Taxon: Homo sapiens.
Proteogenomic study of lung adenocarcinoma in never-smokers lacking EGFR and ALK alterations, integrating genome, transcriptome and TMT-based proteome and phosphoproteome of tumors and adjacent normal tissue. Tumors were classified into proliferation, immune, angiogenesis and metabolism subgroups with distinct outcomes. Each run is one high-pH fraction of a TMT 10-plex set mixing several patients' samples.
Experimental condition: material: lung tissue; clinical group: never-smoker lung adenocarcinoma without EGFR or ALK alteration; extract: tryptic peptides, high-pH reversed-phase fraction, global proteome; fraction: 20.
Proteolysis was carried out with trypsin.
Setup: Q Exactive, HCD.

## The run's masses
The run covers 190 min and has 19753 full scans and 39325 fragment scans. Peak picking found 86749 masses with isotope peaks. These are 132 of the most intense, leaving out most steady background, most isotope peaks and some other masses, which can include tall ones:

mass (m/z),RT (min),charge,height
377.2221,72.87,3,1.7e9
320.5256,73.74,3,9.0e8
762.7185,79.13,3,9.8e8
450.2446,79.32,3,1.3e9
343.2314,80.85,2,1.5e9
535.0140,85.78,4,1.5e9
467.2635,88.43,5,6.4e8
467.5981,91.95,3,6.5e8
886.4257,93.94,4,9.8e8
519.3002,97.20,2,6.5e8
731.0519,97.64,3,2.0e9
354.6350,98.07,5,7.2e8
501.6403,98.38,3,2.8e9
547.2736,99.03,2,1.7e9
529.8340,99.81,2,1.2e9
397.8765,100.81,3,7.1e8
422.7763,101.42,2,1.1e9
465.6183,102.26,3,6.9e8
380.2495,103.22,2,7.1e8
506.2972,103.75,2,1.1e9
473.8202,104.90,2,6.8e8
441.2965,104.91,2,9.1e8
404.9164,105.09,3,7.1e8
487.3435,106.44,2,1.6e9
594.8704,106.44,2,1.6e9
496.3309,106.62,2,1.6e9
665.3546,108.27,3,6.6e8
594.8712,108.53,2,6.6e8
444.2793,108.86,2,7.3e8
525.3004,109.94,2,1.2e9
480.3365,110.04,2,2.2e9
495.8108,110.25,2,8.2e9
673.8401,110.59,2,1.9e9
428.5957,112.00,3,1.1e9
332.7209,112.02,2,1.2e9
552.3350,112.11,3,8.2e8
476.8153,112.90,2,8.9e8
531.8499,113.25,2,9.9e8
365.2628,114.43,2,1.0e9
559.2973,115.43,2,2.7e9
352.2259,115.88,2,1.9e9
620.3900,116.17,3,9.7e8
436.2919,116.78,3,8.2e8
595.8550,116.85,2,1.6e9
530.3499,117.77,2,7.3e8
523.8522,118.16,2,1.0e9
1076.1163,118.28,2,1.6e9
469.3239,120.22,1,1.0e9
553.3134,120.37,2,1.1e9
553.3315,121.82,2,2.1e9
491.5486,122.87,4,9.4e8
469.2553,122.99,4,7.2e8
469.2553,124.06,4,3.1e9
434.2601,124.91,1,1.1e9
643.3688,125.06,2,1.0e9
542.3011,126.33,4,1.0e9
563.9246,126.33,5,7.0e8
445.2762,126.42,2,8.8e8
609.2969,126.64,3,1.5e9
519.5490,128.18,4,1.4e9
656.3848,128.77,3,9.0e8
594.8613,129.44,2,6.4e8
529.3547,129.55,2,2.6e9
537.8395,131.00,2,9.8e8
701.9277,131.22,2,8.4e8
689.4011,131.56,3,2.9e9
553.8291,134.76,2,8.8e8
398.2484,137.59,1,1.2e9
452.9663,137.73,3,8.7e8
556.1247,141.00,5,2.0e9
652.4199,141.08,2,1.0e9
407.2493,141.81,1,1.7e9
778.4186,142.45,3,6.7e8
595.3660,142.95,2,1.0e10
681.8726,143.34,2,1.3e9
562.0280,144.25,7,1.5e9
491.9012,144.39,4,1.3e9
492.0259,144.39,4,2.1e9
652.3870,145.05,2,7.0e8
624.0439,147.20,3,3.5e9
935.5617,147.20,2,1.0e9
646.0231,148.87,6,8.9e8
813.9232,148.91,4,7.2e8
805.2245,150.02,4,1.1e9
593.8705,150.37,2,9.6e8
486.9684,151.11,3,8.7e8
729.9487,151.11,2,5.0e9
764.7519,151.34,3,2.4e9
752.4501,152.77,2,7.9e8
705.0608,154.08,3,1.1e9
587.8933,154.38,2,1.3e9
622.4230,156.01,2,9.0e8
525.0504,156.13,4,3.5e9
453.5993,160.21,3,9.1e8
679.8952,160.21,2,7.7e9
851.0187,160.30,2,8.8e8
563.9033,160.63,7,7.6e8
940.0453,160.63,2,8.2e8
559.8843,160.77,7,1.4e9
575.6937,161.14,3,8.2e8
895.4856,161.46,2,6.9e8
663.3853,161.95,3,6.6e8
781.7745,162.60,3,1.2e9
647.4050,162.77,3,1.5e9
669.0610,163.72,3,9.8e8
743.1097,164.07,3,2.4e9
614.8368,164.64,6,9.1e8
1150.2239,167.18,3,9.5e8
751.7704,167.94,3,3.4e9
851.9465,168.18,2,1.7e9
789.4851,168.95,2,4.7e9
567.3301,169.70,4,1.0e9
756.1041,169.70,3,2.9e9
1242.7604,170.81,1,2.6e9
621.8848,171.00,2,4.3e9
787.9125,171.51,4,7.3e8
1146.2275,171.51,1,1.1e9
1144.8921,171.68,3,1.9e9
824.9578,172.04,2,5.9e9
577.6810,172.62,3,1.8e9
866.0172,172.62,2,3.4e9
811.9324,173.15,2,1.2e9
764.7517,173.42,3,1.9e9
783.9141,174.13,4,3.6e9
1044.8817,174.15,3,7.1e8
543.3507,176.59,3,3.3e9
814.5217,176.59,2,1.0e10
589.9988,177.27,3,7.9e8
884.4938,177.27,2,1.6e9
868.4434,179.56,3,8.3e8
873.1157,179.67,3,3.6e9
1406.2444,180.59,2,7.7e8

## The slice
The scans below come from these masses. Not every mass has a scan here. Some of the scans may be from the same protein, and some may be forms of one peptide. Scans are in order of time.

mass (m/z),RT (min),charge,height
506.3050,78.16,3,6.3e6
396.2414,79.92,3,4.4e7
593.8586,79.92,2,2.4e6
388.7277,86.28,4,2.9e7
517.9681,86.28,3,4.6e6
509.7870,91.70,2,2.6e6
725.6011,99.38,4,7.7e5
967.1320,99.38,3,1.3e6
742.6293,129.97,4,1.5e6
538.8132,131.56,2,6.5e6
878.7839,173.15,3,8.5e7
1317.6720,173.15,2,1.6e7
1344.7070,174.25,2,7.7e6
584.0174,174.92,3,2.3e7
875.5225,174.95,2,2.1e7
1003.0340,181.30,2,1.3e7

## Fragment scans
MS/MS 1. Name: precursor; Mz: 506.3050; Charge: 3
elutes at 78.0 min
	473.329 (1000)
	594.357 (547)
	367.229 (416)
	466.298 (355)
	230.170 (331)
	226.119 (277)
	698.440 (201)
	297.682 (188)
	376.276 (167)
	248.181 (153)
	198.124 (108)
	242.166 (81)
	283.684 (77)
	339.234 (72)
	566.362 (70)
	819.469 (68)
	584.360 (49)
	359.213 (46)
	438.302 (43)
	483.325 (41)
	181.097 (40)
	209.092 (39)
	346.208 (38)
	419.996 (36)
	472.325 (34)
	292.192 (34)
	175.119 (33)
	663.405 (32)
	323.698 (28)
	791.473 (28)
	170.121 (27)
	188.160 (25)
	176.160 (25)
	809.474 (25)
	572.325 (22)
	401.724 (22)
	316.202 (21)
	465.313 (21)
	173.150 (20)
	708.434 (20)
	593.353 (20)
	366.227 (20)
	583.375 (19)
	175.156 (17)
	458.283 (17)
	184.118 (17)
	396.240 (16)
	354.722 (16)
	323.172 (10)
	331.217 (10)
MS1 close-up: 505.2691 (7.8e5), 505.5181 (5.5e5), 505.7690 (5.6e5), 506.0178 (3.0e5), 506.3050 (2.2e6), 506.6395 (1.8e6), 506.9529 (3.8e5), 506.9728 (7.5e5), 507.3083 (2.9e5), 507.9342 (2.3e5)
Peak identities:
mz,ion
376.276,y_1
473.329,y_2
698.440,y_4
594.357,b_3
297.682,b_3²⁺
819.469,b_5
583.375,y_3-H2O
584.360,y_3-NH3
401.724,b_5-NH3²⁺
566.362,a_3
198.124,QP-CO internal
226.119,QP internal
323.172,QPP internal
230.170,tag ion
Assignment: (tmt)-ARHQPPQPK(tmt), possible, 40%; (tmt)-ARHPQPQPK(tmt), unlikely, 10%; none of these, possible, 50%
The peaks leave doubt about the order of one residue pair.

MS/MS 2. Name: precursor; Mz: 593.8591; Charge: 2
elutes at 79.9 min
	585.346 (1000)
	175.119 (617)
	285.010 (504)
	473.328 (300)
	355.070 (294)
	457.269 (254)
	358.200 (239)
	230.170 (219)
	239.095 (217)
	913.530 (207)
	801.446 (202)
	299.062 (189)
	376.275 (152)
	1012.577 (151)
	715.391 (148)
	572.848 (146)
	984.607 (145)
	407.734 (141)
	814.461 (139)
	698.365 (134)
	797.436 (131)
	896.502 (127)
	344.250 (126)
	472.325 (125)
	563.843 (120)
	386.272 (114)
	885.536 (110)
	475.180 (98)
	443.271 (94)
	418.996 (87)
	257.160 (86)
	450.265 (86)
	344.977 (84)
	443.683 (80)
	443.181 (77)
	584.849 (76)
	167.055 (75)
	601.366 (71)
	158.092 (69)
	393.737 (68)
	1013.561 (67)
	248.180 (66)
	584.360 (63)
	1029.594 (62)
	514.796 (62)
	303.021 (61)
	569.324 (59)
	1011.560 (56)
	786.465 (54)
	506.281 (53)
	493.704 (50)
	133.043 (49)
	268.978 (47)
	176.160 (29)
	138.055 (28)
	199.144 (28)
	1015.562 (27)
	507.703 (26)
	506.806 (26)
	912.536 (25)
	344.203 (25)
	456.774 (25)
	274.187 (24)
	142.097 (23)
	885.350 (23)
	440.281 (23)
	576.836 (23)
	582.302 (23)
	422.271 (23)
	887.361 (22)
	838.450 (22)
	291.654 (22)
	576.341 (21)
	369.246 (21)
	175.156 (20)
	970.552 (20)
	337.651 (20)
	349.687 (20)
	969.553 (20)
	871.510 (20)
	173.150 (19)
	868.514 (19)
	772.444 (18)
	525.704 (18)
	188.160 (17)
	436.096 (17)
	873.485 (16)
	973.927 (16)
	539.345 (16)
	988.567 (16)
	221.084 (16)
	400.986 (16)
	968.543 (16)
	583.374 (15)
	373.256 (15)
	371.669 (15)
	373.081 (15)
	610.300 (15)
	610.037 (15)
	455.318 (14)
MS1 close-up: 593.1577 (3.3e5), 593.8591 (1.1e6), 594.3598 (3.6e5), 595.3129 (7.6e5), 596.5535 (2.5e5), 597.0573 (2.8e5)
Peak identities:
mz,ion
175.119,y_1
274.187,y_2
373.256,y_3
472.325,y_4
601.366,y_5
801.446,y_7
386.272,b_1
715.391,b_4
358.200,b_4²⁺
814.461,b_5
407.734,b_5²⁺
913.530,b_6
457.269,b_6²⁺
506.806,b_7²⁺
158.092,y_1-NH3
257.160,y_2-NH3
440.281,b_2-NH3
569.324,b_3-NH3
698.365,b_4-NH3
349.687,b_4-NH3²⁺
797.436,b_5-NH3
896.502,b_6-NH3
786.465,a_5
885.536,a_6
584.849,precursor-H2O²⁺
585.346,precursor-NH3²⁺
199.144,VV internal
230.170,tag ion
Assignment: (tmt)-RAEEVVVR, probable, 95%

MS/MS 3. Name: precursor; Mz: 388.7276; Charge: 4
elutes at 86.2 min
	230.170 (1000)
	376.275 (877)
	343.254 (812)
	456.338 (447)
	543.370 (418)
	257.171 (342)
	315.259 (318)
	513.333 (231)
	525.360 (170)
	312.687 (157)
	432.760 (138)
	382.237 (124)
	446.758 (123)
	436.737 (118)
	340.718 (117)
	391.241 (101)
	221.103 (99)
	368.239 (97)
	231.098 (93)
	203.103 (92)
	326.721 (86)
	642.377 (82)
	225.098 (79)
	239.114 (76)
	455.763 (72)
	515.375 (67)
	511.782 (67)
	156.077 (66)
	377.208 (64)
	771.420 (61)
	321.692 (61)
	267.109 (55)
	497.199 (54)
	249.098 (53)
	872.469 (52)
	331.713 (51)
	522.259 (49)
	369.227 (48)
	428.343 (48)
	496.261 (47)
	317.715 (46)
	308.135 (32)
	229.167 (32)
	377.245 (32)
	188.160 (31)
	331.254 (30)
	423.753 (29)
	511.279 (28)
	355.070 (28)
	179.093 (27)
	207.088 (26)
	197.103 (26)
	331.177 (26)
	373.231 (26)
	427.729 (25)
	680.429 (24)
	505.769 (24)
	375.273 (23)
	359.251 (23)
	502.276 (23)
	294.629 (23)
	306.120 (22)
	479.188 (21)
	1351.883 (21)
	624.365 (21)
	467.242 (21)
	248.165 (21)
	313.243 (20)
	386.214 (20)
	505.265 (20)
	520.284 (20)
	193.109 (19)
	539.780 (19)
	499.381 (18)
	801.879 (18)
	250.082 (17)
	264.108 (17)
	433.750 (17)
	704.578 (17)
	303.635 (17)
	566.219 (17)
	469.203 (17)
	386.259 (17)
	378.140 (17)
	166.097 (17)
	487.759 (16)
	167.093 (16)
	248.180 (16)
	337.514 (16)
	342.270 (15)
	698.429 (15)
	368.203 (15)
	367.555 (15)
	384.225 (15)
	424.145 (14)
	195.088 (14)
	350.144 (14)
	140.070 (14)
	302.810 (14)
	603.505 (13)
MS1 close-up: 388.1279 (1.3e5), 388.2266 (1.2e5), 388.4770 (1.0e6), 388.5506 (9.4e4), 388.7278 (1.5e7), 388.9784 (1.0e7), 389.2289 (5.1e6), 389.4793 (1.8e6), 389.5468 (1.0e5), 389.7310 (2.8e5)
Peak identities:
mz,ion
376.275,y_1
513.333,y_2
257.171,y_2²⁺
642.377,y_3
321.692,y_3²⁺
771.420,y_4
386.214,y_4²⁺
872.469,y_5
436.737,y_5²⁺
505.265,y_6²⁺
343.254,b_1
456.338,b_2
543.370,b_3
680.429,b_4
340.718,b_4²⁺
391.241,b_5²⁺
455.763,b_6²⁺
520.284,b_7²⁺
359.251,y_1-NH3
624.365,y_3-H2O
312.687,y_3-H2O²⁺
377.208,y_4-H2O²⁺
427.729,y_5-H2O²⁺
496.261,y_6-H2O²⁺
539.780,y_7-H2O²⁺
525.360,b_3-H2O
331.713,b_4-H2O²⁺
382.237,b_5-H2O²⁺
446.758,b_6-H2O²⁺
511.279,b_7-H2O²⁺
315.259,a_1
428.343,a_2
515.375,a_3
384.225,precursor-H2O⁴⁺
197.103,SH-CO internal
203.103,TE-CO internal
207.088,SH-H2O internal
221.103,HT-H2O internal
225.098,SH internal
231.098,TE internal
239.114,HT internal
249.098,EH-H2O internal
267.109,EH internal
497.199,HTEE internal
230.170,tag ion
505.769,y_6²⁺+i
Assignment: (tmt)-ILSHTEEHK(tmt), confident, 99%

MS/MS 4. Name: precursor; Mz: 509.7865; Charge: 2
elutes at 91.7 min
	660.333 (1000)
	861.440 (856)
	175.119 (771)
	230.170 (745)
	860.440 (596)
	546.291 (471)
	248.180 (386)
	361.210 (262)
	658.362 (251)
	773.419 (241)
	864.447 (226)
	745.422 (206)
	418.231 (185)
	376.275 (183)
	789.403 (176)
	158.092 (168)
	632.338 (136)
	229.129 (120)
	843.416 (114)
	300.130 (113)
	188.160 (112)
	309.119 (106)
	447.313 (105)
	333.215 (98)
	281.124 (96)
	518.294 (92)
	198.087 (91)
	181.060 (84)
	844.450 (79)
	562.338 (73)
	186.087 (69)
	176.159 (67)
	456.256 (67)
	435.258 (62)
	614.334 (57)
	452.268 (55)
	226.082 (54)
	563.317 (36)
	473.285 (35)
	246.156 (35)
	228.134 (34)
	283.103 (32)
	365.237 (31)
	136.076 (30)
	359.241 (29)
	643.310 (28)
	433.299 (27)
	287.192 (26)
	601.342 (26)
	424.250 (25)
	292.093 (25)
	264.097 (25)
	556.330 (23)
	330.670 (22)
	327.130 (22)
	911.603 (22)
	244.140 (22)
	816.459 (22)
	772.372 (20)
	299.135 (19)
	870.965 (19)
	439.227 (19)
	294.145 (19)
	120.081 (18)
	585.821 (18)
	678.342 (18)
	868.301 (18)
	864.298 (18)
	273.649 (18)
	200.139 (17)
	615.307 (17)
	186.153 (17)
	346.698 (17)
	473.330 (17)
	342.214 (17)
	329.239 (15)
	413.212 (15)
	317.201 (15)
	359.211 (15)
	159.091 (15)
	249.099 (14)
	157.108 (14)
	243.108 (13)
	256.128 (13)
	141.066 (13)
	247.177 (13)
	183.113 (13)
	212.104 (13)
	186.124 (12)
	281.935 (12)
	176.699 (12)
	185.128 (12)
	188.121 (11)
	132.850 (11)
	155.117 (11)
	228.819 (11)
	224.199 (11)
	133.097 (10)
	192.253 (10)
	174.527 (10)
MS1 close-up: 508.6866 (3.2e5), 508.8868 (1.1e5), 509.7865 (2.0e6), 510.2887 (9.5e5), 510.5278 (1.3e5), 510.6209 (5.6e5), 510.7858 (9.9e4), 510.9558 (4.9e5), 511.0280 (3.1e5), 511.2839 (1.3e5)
Peak identities:
mz,ion
175.119,y_1
246.156,y_2
359.241,y_3
473.285,y_4
601.342,y_5
658.362,y_6
361.210,b_1
418.231,b_2
546.291,b_3
660.333,b_4
773.419,b_5
844.450,b_6
157.108,y_1-H2O
158.092,y_1-NH3
229.129,y_2-NH3
342.214,y_3-NH3
456.256,y_4-NH3
643.310,b_4-NH3
333.215,a_1
518.294,a_3
632.338,a_4
745.422,a_5
816.459,a_6
185.128,LA internal
186.087,GQ internal
200.139,NL-CO internal
228.134,NL internal
243.108,QN internal
300.130,GQN internal
413.212,GQNL internal
230.170,tag ion
Assignment: (tmt)-MGQNLAR, confident, 99%

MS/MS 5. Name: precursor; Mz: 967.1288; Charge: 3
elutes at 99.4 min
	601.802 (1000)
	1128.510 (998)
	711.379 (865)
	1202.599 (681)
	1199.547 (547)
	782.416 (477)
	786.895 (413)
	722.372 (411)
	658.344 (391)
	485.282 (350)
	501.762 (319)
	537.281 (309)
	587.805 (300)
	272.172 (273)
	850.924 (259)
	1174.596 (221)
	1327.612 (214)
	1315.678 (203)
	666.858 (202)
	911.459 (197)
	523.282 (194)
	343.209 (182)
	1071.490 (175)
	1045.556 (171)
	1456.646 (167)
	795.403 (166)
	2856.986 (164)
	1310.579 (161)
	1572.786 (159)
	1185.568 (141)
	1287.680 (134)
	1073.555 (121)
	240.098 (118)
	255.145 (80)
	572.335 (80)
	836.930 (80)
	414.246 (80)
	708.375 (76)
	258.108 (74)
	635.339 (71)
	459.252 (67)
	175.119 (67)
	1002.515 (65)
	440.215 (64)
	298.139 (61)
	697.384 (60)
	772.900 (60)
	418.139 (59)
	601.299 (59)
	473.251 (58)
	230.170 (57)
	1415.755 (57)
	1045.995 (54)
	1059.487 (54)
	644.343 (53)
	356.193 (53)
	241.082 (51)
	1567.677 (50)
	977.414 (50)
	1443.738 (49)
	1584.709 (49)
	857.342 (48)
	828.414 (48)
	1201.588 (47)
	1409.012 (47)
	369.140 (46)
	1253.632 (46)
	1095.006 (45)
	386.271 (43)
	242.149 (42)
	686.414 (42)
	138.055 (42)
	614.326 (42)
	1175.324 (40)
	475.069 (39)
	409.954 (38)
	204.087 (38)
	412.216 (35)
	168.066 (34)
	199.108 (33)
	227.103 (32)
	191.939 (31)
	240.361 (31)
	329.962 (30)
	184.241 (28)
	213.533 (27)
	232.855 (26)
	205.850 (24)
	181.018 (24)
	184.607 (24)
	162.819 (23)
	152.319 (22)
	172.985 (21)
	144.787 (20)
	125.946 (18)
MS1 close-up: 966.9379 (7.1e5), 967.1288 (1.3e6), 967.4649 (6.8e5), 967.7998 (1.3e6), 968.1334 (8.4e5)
Peak identities:
mz,ion
175.119,y_1
272.172,y_2
343.209,y_3
414.246,y_4
485.282,y_5
614.326,y_6
711.379,y_7
356.193,y_7²⁺
782.416,y_8
911.459,y_9
1071.490,y_10
1128.510,y_11
1199.547,y_12
1327.612,y_13
1456.646,y_14
1584.709,y_15
386.271,b_1
572.335,b_3
473.251,b_8²⁺
1002.515,b_9
501.762,b_9²⁺
1073.555,b_10
537.281,b_10²⁺
1202.599,b_11
601.802,b_11²⁺
1315.678,b_12
658.344,b_12²⁺
1443.738,b_13
722.372,b_13²⁺
1572.786,b_14
786.895,b_14²⁺
850.924,b_15²⁺
1059.487,b_19²⁺
1095.006,b_20²⁺
255.145,y_2-NH3
1310.579,y_13-NH3
1567.677,y_15-NH3
697.384,b_5-NH3
1185.568,b_11-NH3
1045.556,a_10
1174.596,a_11
1287.680,a_12
199.108,PE-CO internal
227.103,PE internal
240.098,QE-H2O internal
242.149,LQ internal
258.108,QE internal
298.139,EAP internal
418.139,AGC(cam)E internal
440.215,PEAAA internal
230.170,tag ion
Assignment: (tmt)-RGEAASGSGAELQEQAGC(cam)EAPEAAAPR, confident, 99%

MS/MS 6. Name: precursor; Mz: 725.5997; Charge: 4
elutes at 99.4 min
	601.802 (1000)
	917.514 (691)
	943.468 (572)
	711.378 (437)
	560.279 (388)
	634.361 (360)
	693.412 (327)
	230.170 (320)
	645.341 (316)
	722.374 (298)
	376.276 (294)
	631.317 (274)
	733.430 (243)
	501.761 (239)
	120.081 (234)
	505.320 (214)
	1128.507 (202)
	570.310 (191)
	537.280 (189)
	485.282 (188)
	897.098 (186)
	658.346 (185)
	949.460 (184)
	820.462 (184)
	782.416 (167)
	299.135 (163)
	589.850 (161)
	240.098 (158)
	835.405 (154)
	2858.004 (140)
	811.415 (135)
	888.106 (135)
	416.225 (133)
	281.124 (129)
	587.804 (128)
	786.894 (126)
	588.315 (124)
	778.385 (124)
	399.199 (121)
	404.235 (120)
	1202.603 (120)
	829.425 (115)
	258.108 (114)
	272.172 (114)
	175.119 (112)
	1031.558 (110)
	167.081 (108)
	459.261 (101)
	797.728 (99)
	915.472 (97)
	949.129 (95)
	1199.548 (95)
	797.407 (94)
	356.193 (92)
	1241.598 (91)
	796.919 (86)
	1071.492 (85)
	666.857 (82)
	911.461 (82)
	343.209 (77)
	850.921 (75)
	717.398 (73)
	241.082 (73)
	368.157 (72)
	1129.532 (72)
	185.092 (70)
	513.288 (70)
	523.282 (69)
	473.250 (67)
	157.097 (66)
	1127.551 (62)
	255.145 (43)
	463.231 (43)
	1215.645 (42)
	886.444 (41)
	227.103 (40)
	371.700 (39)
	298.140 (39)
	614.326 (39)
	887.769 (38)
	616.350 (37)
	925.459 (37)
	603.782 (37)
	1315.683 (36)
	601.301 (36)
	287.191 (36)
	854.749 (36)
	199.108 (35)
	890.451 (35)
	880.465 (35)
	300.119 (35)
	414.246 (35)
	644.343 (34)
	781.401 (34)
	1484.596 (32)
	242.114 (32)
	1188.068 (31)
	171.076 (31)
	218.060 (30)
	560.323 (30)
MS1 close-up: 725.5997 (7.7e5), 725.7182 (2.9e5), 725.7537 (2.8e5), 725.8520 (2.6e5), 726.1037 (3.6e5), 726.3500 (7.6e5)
The same neutral mass as scan 5, in a different charge state and at about the same time. The peaks in common include that scan's y_6, y_7, y_7²⁺, y_8, y_9, y_10, y_11 and y_12.
Peak identities:
mz,ion
175.119,y_1
272.172,y_2
343.209,y_3
414.246,y_4
485.282,y_5
614.326,y_6
711.378,y_7
356.193,y_7²⁺
782.416,y_8
911.461,y_9
1071.492,y_10
1128.507,y_11
1199.548,y_12
473.250,b_8²⁺
501.761,b_9²⁺
537.280,b_10²⁺
1202.603,b_11
601.802,b_11²⁺
1315.683,b_12
658.346,b_12²⁺
722.374,b_13²⁺
786.894,b_14²⁺
850.921,b_15²⁺
886.444,b_16²⁺
255.145,y_2-NH3
778.385,b_14-NH3²⁺
240.098,GEA-H2O internal
258.108,GEA internal
298.140,EAP internal
230.170,tag ion
Assignment: (tmt)-RGEAASGSGAELQEQAGC(cam)EAPEAAAPR, confident, 99%

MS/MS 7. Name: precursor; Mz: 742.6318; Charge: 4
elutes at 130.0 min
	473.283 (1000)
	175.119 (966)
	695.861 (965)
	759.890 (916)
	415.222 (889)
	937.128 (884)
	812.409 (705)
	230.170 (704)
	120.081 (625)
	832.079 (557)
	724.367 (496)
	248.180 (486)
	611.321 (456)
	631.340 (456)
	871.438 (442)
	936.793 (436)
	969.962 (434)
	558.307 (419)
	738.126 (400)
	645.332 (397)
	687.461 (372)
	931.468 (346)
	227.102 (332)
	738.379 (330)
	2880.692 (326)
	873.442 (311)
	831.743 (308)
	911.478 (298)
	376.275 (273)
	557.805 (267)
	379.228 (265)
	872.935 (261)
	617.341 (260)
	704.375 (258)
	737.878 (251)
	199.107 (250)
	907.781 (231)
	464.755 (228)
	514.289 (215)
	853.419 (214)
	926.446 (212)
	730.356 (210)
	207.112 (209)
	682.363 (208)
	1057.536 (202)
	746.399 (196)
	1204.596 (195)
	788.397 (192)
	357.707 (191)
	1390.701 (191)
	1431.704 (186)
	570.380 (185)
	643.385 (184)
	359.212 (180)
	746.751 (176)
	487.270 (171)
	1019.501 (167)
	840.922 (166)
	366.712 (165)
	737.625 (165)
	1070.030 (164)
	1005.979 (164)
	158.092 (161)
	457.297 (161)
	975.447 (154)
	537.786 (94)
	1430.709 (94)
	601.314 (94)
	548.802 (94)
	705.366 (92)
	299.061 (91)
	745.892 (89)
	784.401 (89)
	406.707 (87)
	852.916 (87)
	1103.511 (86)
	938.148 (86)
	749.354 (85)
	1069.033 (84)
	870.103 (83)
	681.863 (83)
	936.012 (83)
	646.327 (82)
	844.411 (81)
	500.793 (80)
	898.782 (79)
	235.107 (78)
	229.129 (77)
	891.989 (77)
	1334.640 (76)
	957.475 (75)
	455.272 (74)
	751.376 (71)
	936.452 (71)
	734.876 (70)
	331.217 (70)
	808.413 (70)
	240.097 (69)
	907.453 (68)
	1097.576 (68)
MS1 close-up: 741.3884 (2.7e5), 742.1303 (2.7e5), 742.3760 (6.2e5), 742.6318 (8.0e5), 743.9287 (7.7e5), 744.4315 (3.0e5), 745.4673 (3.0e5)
Peak identities:
mz,ion
175.119,y_1
473.283,y_4
645.332,y_6
537.786,y_10²⁺
611.321,y_11²⁺
724.367,y_13²⁺
788.397,y_14²⁺
852.916,y_15²⁺
926.446,y_16²⁺
969.962,y_17²⁺
1019.501,y_18²⁺
1069.033,y_19²⁺
1204.596,y_21²⁺
359.212,b_1
487.270,b_2
558.307,b_3
357.707,b_4²⁺
415.222,b_5²⁺
464.755,b_6²⁺
514.289,b_7²⁺
557.805,b_8²⁺
631.340,b_9²⁺
1390.701,b_10
695.861,b_10²⁺
759.890,b_11²⁺
808.413,b_12²⁺
872.935,b_13²⁺
831.743,b_20³⁺
907.453,b_22³⁺
158.092,y_1-NH3
229.129,y_2-NH3
455.272,y_4-H2O
784.401,y_7-NH3
871.438,y_8-NH3
1057.536,y_10-NH3
1430.709,y_13-NH3
844.411,y_15-NH3²⁺
812.409,b_5-NH3
406.707,b_5-NH3²⁺
911.478,b_6-NH3
1097.576,b_8-NH3
548.802,b_8-H2O²⁺
331.217,a_1
737.625,precursor-H2O⁴⁺
737.878,precursor-NH3⁴⁺
199.107,PE-CO internal
207.112,SF-CO internal
227.102,PE internal
235.107,SF internal
120.081,immonium F
230.170,tag ion
738.126,precursor-NH3⁴⁺+i
738.379,precursor-NH3⁴⁺+2i
832.079,b_20³⁺+i
853.419,y_15²⁺+i
873.442,b_13²⁺+i
907.781,b_22³⁺+i
1431.704,y_13-NH3+i
Assignment: (tmt)-EQARDVVSFEQPEFSVSRGDQVAR selected as M+2, confident, 99%

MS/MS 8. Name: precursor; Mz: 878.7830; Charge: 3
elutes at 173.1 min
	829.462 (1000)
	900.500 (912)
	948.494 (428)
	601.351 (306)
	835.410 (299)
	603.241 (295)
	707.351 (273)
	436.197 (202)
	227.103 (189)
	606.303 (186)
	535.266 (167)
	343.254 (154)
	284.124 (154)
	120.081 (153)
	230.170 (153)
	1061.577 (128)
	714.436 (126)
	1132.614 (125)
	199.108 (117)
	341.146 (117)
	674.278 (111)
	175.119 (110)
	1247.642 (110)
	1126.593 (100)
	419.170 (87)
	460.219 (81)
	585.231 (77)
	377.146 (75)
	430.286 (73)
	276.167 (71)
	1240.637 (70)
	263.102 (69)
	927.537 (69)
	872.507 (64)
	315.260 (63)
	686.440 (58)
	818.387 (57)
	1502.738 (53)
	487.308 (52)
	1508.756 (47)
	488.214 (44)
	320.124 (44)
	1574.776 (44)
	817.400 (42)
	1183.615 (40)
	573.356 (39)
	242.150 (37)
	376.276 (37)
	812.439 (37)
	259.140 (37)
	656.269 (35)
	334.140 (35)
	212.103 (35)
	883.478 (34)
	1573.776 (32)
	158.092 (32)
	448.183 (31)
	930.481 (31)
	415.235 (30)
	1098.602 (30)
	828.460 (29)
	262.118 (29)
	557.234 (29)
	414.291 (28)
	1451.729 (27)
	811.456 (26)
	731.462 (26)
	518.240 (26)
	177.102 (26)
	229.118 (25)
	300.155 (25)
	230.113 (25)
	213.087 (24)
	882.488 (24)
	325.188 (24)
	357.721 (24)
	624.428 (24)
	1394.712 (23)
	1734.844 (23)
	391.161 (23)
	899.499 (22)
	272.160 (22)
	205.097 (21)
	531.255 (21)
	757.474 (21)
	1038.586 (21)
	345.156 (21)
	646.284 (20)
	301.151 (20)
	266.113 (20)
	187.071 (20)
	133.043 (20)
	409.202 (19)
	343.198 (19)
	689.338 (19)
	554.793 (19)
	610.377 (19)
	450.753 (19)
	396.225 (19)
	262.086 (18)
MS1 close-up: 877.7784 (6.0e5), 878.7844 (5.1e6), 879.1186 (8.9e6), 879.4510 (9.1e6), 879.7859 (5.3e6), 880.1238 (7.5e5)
Peak identities:
mz,ion
175.119,y_1
276.167,y_2
436.197,y_3
535.266,y_4
606.303,y_5
707.351,y_6
835.410,y_7
948.494,y_8
1061.577,y_9
1132.614,y_10
1247.642,y_11
1394.712,y_12
1451.729,y_13
1508.756,y_14
1734.844,y_16
343.254,b_1
430.286,b_2
487.308,b_3
601.351,b_4
714.436,b_5
829.462,b_6
900.500,b_7
1126.593,b_9
1183.615,b_10
1240.637,b_11
1502.738,b_13
1573.776,b_14
158.092,y_1-NH3
259.140,y_2-NH3
419.170,y_3-NH3
518.240,y_4-NH3
689.338,y_6-H2O
817.400,y_7-H2O
818.387,y_7-NH3
409.202,y_7-H2O²⁺
930.481,y_8-H2O
811.456,b_6-H2O
812.439,b_6-NH3
882.488,b_7-H2O
883.478,b_7-NH3
315.260,a_1
573.356,a_4
686.440,a_5
872.507,a_7
1098.602,a_9
177.102,GF-CO internal
187.071,DA internal
199.108,PE-CO internal
205.097,GF internal
212.103,QT-H2O internal
227.103,PE internal
229.118,LD internal
230.113,QT internal
242.150,LQ internal
262.086,C(cam)T internal
262.118,GGF internal
263.102,FD internal
272.160,TAV internal
284.124,DAP internal
300.155,LDA internal
301.151,QTA internal
320.124,GFD internal
325.188,LQT-H2O internal
334.140,FDA internal
341.146,PEGG internal
343.198,LQT internal
377.146,GGFD internal
391.161,EGGF internal
488.214,PEGGF internal
603.241,PEGGFD internal
120.081,immonium F
133.043,immonium C(cam)
230.170,tag ion
1574.776,b_14+i
Assignment: (tmt)-ISGNLDAPEGGFDAILQTAVC(cam)TR, confident, 99%

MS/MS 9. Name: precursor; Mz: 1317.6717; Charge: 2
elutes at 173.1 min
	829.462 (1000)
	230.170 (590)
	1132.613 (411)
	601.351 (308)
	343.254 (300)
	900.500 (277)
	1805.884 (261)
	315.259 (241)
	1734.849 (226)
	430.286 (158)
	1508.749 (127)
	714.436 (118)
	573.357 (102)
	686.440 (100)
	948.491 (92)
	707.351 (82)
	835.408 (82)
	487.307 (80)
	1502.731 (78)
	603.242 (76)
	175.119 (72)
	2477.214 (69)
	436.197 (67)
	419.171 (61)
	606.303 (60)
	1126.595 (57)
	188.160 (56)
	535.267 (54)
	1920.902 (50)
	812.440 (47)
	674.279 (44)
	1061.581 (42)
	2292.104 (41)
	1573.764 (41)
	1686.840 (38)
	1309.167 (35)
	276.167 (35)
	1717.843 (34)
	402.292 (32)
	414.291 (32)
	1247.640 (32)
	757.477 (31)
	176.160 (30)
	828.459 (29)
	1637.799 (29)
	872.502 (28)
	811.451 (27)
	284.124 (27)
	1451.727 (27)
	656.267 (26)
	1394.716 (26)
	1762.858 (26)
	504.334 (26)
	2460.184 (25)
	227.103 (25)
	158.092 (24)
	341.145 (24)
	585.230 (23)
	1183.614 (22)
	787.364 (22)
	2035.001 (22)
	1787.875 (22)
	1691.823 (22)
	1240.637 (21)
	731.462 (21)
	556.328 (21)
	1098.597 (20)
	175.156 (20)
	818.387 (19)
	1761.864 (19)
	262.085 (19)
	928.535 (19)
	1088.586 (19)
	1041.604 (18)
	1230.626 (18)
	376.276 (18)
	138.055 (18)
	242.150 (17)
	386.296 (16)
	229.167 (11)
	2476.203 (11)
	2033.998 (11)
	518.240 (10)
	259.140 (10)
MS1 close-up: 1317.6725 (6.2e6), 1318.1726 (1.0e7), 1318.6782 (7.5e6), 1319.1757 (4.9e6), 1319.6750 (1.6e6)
Same neutral mass as scan 8, at another charge and at about the same time. Recurring here: scan 8's y_8, y_9, y_10, y_11, y_12, y_13, y_14 and y_16.
Peak identities:
mz,ion
175.119,y_1
276.167,y_2
436.197,y_3
535.267,y_4
606.303,y_5
707.351,y_6
835.408,y_7
948.491,y_8
1061.581,y_9
1132.613,y_10
1247.640,y_11
1394.716,y_12
1451.727,y_13
1508.749,y_14
1637.799,y_15
1734.849,y_16
1805.884,y_17
1920.902,y_18
2033.998,y_19
2292.104,y_22
343.254,b_1
430.286,b_2
487.307,b_3
601.351,b_4
714.436,b_5
829.462,b_6
900.500,b_7
1126.595,b_9
1183.614,b_10
1240.637,b_11
1502.731,b_13
1573.764,b_14
1686.840,b_15
158.092,y_1-NH3
259.140,y_2-NH3
419.171,y_3-NH3
518.240,y_4-NH3
818.387,y_7-NH3
1787.875,y_17-H2O
811.451,b_6-H2O
812.440,b_6-NH3
315.259,a_1
402.292,a_2
573.357,a_4
686.440,a_5
872.502,a_7
1098.597,a_9
1309.167,precursor-NH3²⁺
227.103,PE internal
242.150,LQ internal
262.085,C(cam)T internal
284.124,DAP internal
341.145,PEGG internal
603.242,PEGGFD internal
230.170,tag ion
2035.001,y_19+i
Assignment: (tmt)-ISGNLDAPEGGFDAILQTAVC(cam)TR, confident, 99%

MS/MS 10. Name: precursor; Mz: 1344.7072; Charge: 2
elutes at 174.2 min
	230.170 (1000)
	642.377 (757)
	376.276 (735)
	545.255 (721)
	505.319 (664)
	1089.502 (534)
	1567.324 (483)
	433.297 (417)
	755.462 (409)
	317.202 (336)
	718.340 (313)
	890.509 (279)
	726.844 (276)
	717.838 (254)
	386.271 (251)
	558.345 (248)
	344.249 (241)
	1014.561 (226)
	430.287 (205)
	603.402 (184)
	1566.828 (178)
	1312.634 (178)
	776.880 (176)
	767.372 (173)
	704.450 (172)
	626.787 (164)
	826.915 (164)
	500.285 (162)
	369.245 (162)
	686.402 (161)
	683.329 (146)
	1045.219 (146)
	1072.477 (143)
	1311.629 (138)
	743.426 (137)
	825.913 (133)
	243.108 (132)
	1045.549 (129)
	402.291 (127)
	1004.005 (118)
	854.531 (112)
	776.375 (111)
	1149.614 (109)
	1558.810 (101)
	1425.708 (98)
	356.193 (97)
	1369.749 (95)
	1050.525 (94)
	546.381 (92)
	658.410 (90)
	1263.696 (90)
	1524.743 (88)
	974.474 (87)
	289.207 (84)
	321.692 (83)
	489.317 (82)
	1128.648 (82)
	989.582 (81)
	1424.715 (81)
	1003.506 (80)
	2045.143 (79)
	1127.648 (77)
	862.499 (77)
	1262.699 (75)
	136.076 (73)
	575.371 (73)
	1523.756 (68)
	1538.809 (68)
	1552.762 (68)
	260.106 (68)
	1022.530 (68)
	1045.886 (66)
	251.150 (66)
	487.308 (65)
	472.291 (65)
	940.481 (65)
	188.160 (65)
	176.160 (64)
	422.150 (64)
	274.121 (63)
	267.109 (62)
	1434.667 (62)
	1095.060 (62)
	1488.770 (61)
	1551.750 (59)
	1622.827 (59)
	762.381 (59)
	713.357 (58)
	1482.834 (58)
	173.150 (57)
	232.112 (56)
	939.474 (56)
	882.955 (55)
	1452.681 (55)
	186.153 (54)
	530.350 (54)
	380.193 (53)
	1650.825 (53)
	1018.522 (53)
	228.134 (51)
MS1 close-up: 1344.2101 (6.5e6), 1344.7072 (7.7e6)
Peak identities:
mz,ion
376.276,y_1
433.297,y_2
546.381,y_3
603.402,y_4
704.450,y_5
989.582,y_8
1149.614,y_9
1262.699,y_10
317.202,b_1
430.287,b_2
558.345,b_3
686.402,b_4
743.426,b_5
1050.525,b_7
1425.708,b_10
289.207,a_1
402.291,a_2
530.350,a_3
658.410,a_4
1022.530,a_7
228.134,GIG internal
230.170,tag ion
1263.696,y_10+i
Assignment: (tmt)-SIQQGFC(cam)FN(deam)ILC(cam)VGETGIGK(tmt) selected as M+1, possible, 50%; (tmt)-SIQQGFC(cam)FNILC(cam)VGETGIGK(tmt) selected as M+2, possible, 40%
The 1 Da shift has two readings: isotope or deamidation.

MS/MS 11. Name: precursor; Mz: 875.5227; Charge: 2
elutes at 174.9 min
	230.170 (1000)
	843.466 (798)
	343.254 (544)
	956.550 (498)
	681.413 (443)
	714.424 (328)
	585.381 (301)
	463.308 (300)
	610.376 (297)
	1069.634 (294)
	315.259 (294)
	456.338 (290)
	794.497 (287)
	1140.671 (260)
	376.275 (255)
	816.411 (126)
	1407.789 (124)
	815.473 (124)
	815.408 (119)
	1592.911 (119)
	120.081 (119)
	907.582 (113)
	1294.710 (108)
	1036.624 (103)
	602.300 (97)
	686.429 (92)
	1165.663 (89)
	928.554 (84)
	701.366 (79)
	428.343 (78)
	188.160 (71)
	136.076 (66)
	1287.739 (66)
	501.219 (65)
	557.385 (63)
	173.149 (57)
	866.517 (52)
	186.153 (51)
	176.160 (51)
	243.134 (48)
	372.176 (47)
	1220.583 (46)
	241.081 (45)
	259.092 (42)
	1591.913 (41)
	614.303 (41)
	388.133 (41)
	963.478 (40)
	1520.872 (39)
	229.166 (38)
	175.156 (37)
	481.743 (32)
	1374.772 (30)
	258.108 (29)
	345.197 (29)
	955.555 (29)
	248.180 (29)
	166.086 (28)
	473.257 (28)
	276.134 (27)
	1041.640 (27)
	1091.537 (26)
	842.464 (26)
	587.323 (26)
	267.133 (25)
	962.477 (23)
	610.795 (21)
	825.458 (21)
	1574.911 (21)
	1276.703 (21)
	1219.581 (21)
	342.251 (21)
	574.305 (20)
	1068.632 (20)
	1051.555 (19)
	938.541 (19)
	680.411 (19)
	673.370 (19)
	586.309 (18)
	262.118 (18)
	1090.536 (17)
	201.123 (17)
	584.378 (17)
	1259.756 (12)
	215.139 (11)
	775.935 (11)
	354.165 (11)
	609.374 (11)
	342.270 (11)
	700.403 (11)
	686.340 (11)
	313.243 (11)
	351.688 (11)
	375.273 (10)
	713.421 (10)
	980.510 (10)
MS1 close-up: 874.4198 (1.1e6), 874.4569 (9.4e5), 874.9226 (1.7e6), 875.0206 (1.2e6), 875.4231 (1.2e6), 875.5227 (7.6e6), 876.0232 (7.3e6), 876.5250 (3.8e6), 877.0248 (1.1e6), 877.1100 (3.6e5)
Peak identities:
mz,ion
376.275,y_1
463.308,y_2
610.376,y_3
681.413,y_4
794.497,y_5
907.582,y_6
1036.624,y_7
1165.663,y_8
1294.710,y_9
1407.789,y_10
343.254,b_1
456.338,b_2
585.381,b_3
714.424,b_4
843.466,b_5
956.550,b_6
1069.634,b_7
1140.671,b_8
1287.739,b_9
1374.772,b_10
1276.703,y_9-H2O
825.458,b_5-H2O
938.541,b_6-H2O
315.259,a_1
428.343,a_2
557.385,a_3
686.429,a_4
815.473,a_5
928.554,a_6
1041.640,a_7
866.517,precursor-H2O²⁺
215.139,LE-CO internal
241.081,EE-H2O internal
243.134,LE internal
259.092,EE internal
354.165,LEE-H2O internal
372.176,LEE internal
388.133,EEE internal
501.219,LEEE internal
120.081,immonium F
230.170,tag ion
Assignment: (tmt)-LLEEEIIAFSK(tmt), confident, 99%

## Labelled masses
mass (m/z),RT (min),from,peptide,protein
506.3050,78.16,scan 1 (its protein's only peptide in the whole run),(tmt)-ARHQPPQPK(tmt) (only a guess),"PAIP1, if the peptide is right (rests on one peptide)"
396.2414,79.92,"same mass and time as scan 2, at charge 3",(tmt)-RAEEVVVR,ITGB4
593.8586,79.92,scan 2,(tmt)-RAEEVVVR,ITGB4
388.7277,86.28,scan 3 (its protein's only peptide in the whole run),(tmt)-ILSHTEEHK(tmt),HACD2 (rests on one peptide)
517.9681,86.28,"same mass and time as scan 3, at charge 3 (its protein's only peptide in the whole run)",(tmt)-ILSHTEEHK(tmt),HACD2 (rests on one peptide)
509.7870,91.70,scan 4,(tmt)-MGQNLAR,ITGB4
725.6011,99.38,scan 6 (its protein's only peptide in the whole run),(tmt)-RGEAASGSGAELQEQAGC(cam)EAPEAAAPR,FAM8A1 (rests on one peptide)
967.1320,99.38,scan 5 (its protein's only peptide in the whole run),(tmt)-RGEAASGSGAELQEQAGC(cam)EAPEAAAPR,FAM8A1 (rests on one peptide)
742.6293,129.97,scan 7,(tmt)-EQARDVVSFEQPEFSVSRGDQVAR selected as M+2,ITGB4
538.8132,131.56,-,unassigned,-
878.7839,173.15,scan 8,(tmt)-ISGNLDAPEGGFDAILQTAVC(cam)TR,ITGB4
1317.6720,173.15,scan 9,(tmt)-ISGNLDAPEGGFDAILQTAVC(cam)TR,ITGB4
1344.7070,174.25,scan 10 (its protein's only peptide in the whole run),(tmt)-SIQQGFC(cam)FN(deam)ILC(cam)VGETGIGK(tmt) selected as M+1 (uncertain),SEPTIN10 (rests on one peptide)
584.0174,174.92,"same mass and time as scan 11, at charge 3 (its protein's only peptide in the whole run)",(tmt)-LLEEEIIAFSK(tmt),SEPTIN10 (rests on one peptide)
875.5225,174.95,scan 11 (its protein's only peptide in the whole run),(tmt)-LLEEEIIAFSK(tmt),SEPTIN10 (rests on one peptide)
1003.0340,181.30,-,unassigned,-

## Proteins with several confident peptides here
- Scans 2, 4, 7, 8 and 9: 4 peptides of Integrin beta-4 (ITGB4, P16144). These scans cover residues 152-158, 225-247, 663-670 and 986-1009 of its 1822 residues.
- Scans 10 and 11: 2 peptides of Septin-10 (SEPTIN10, Q9P0V9). These scans cover residues 60-79 and 412-422 of its 454 residues.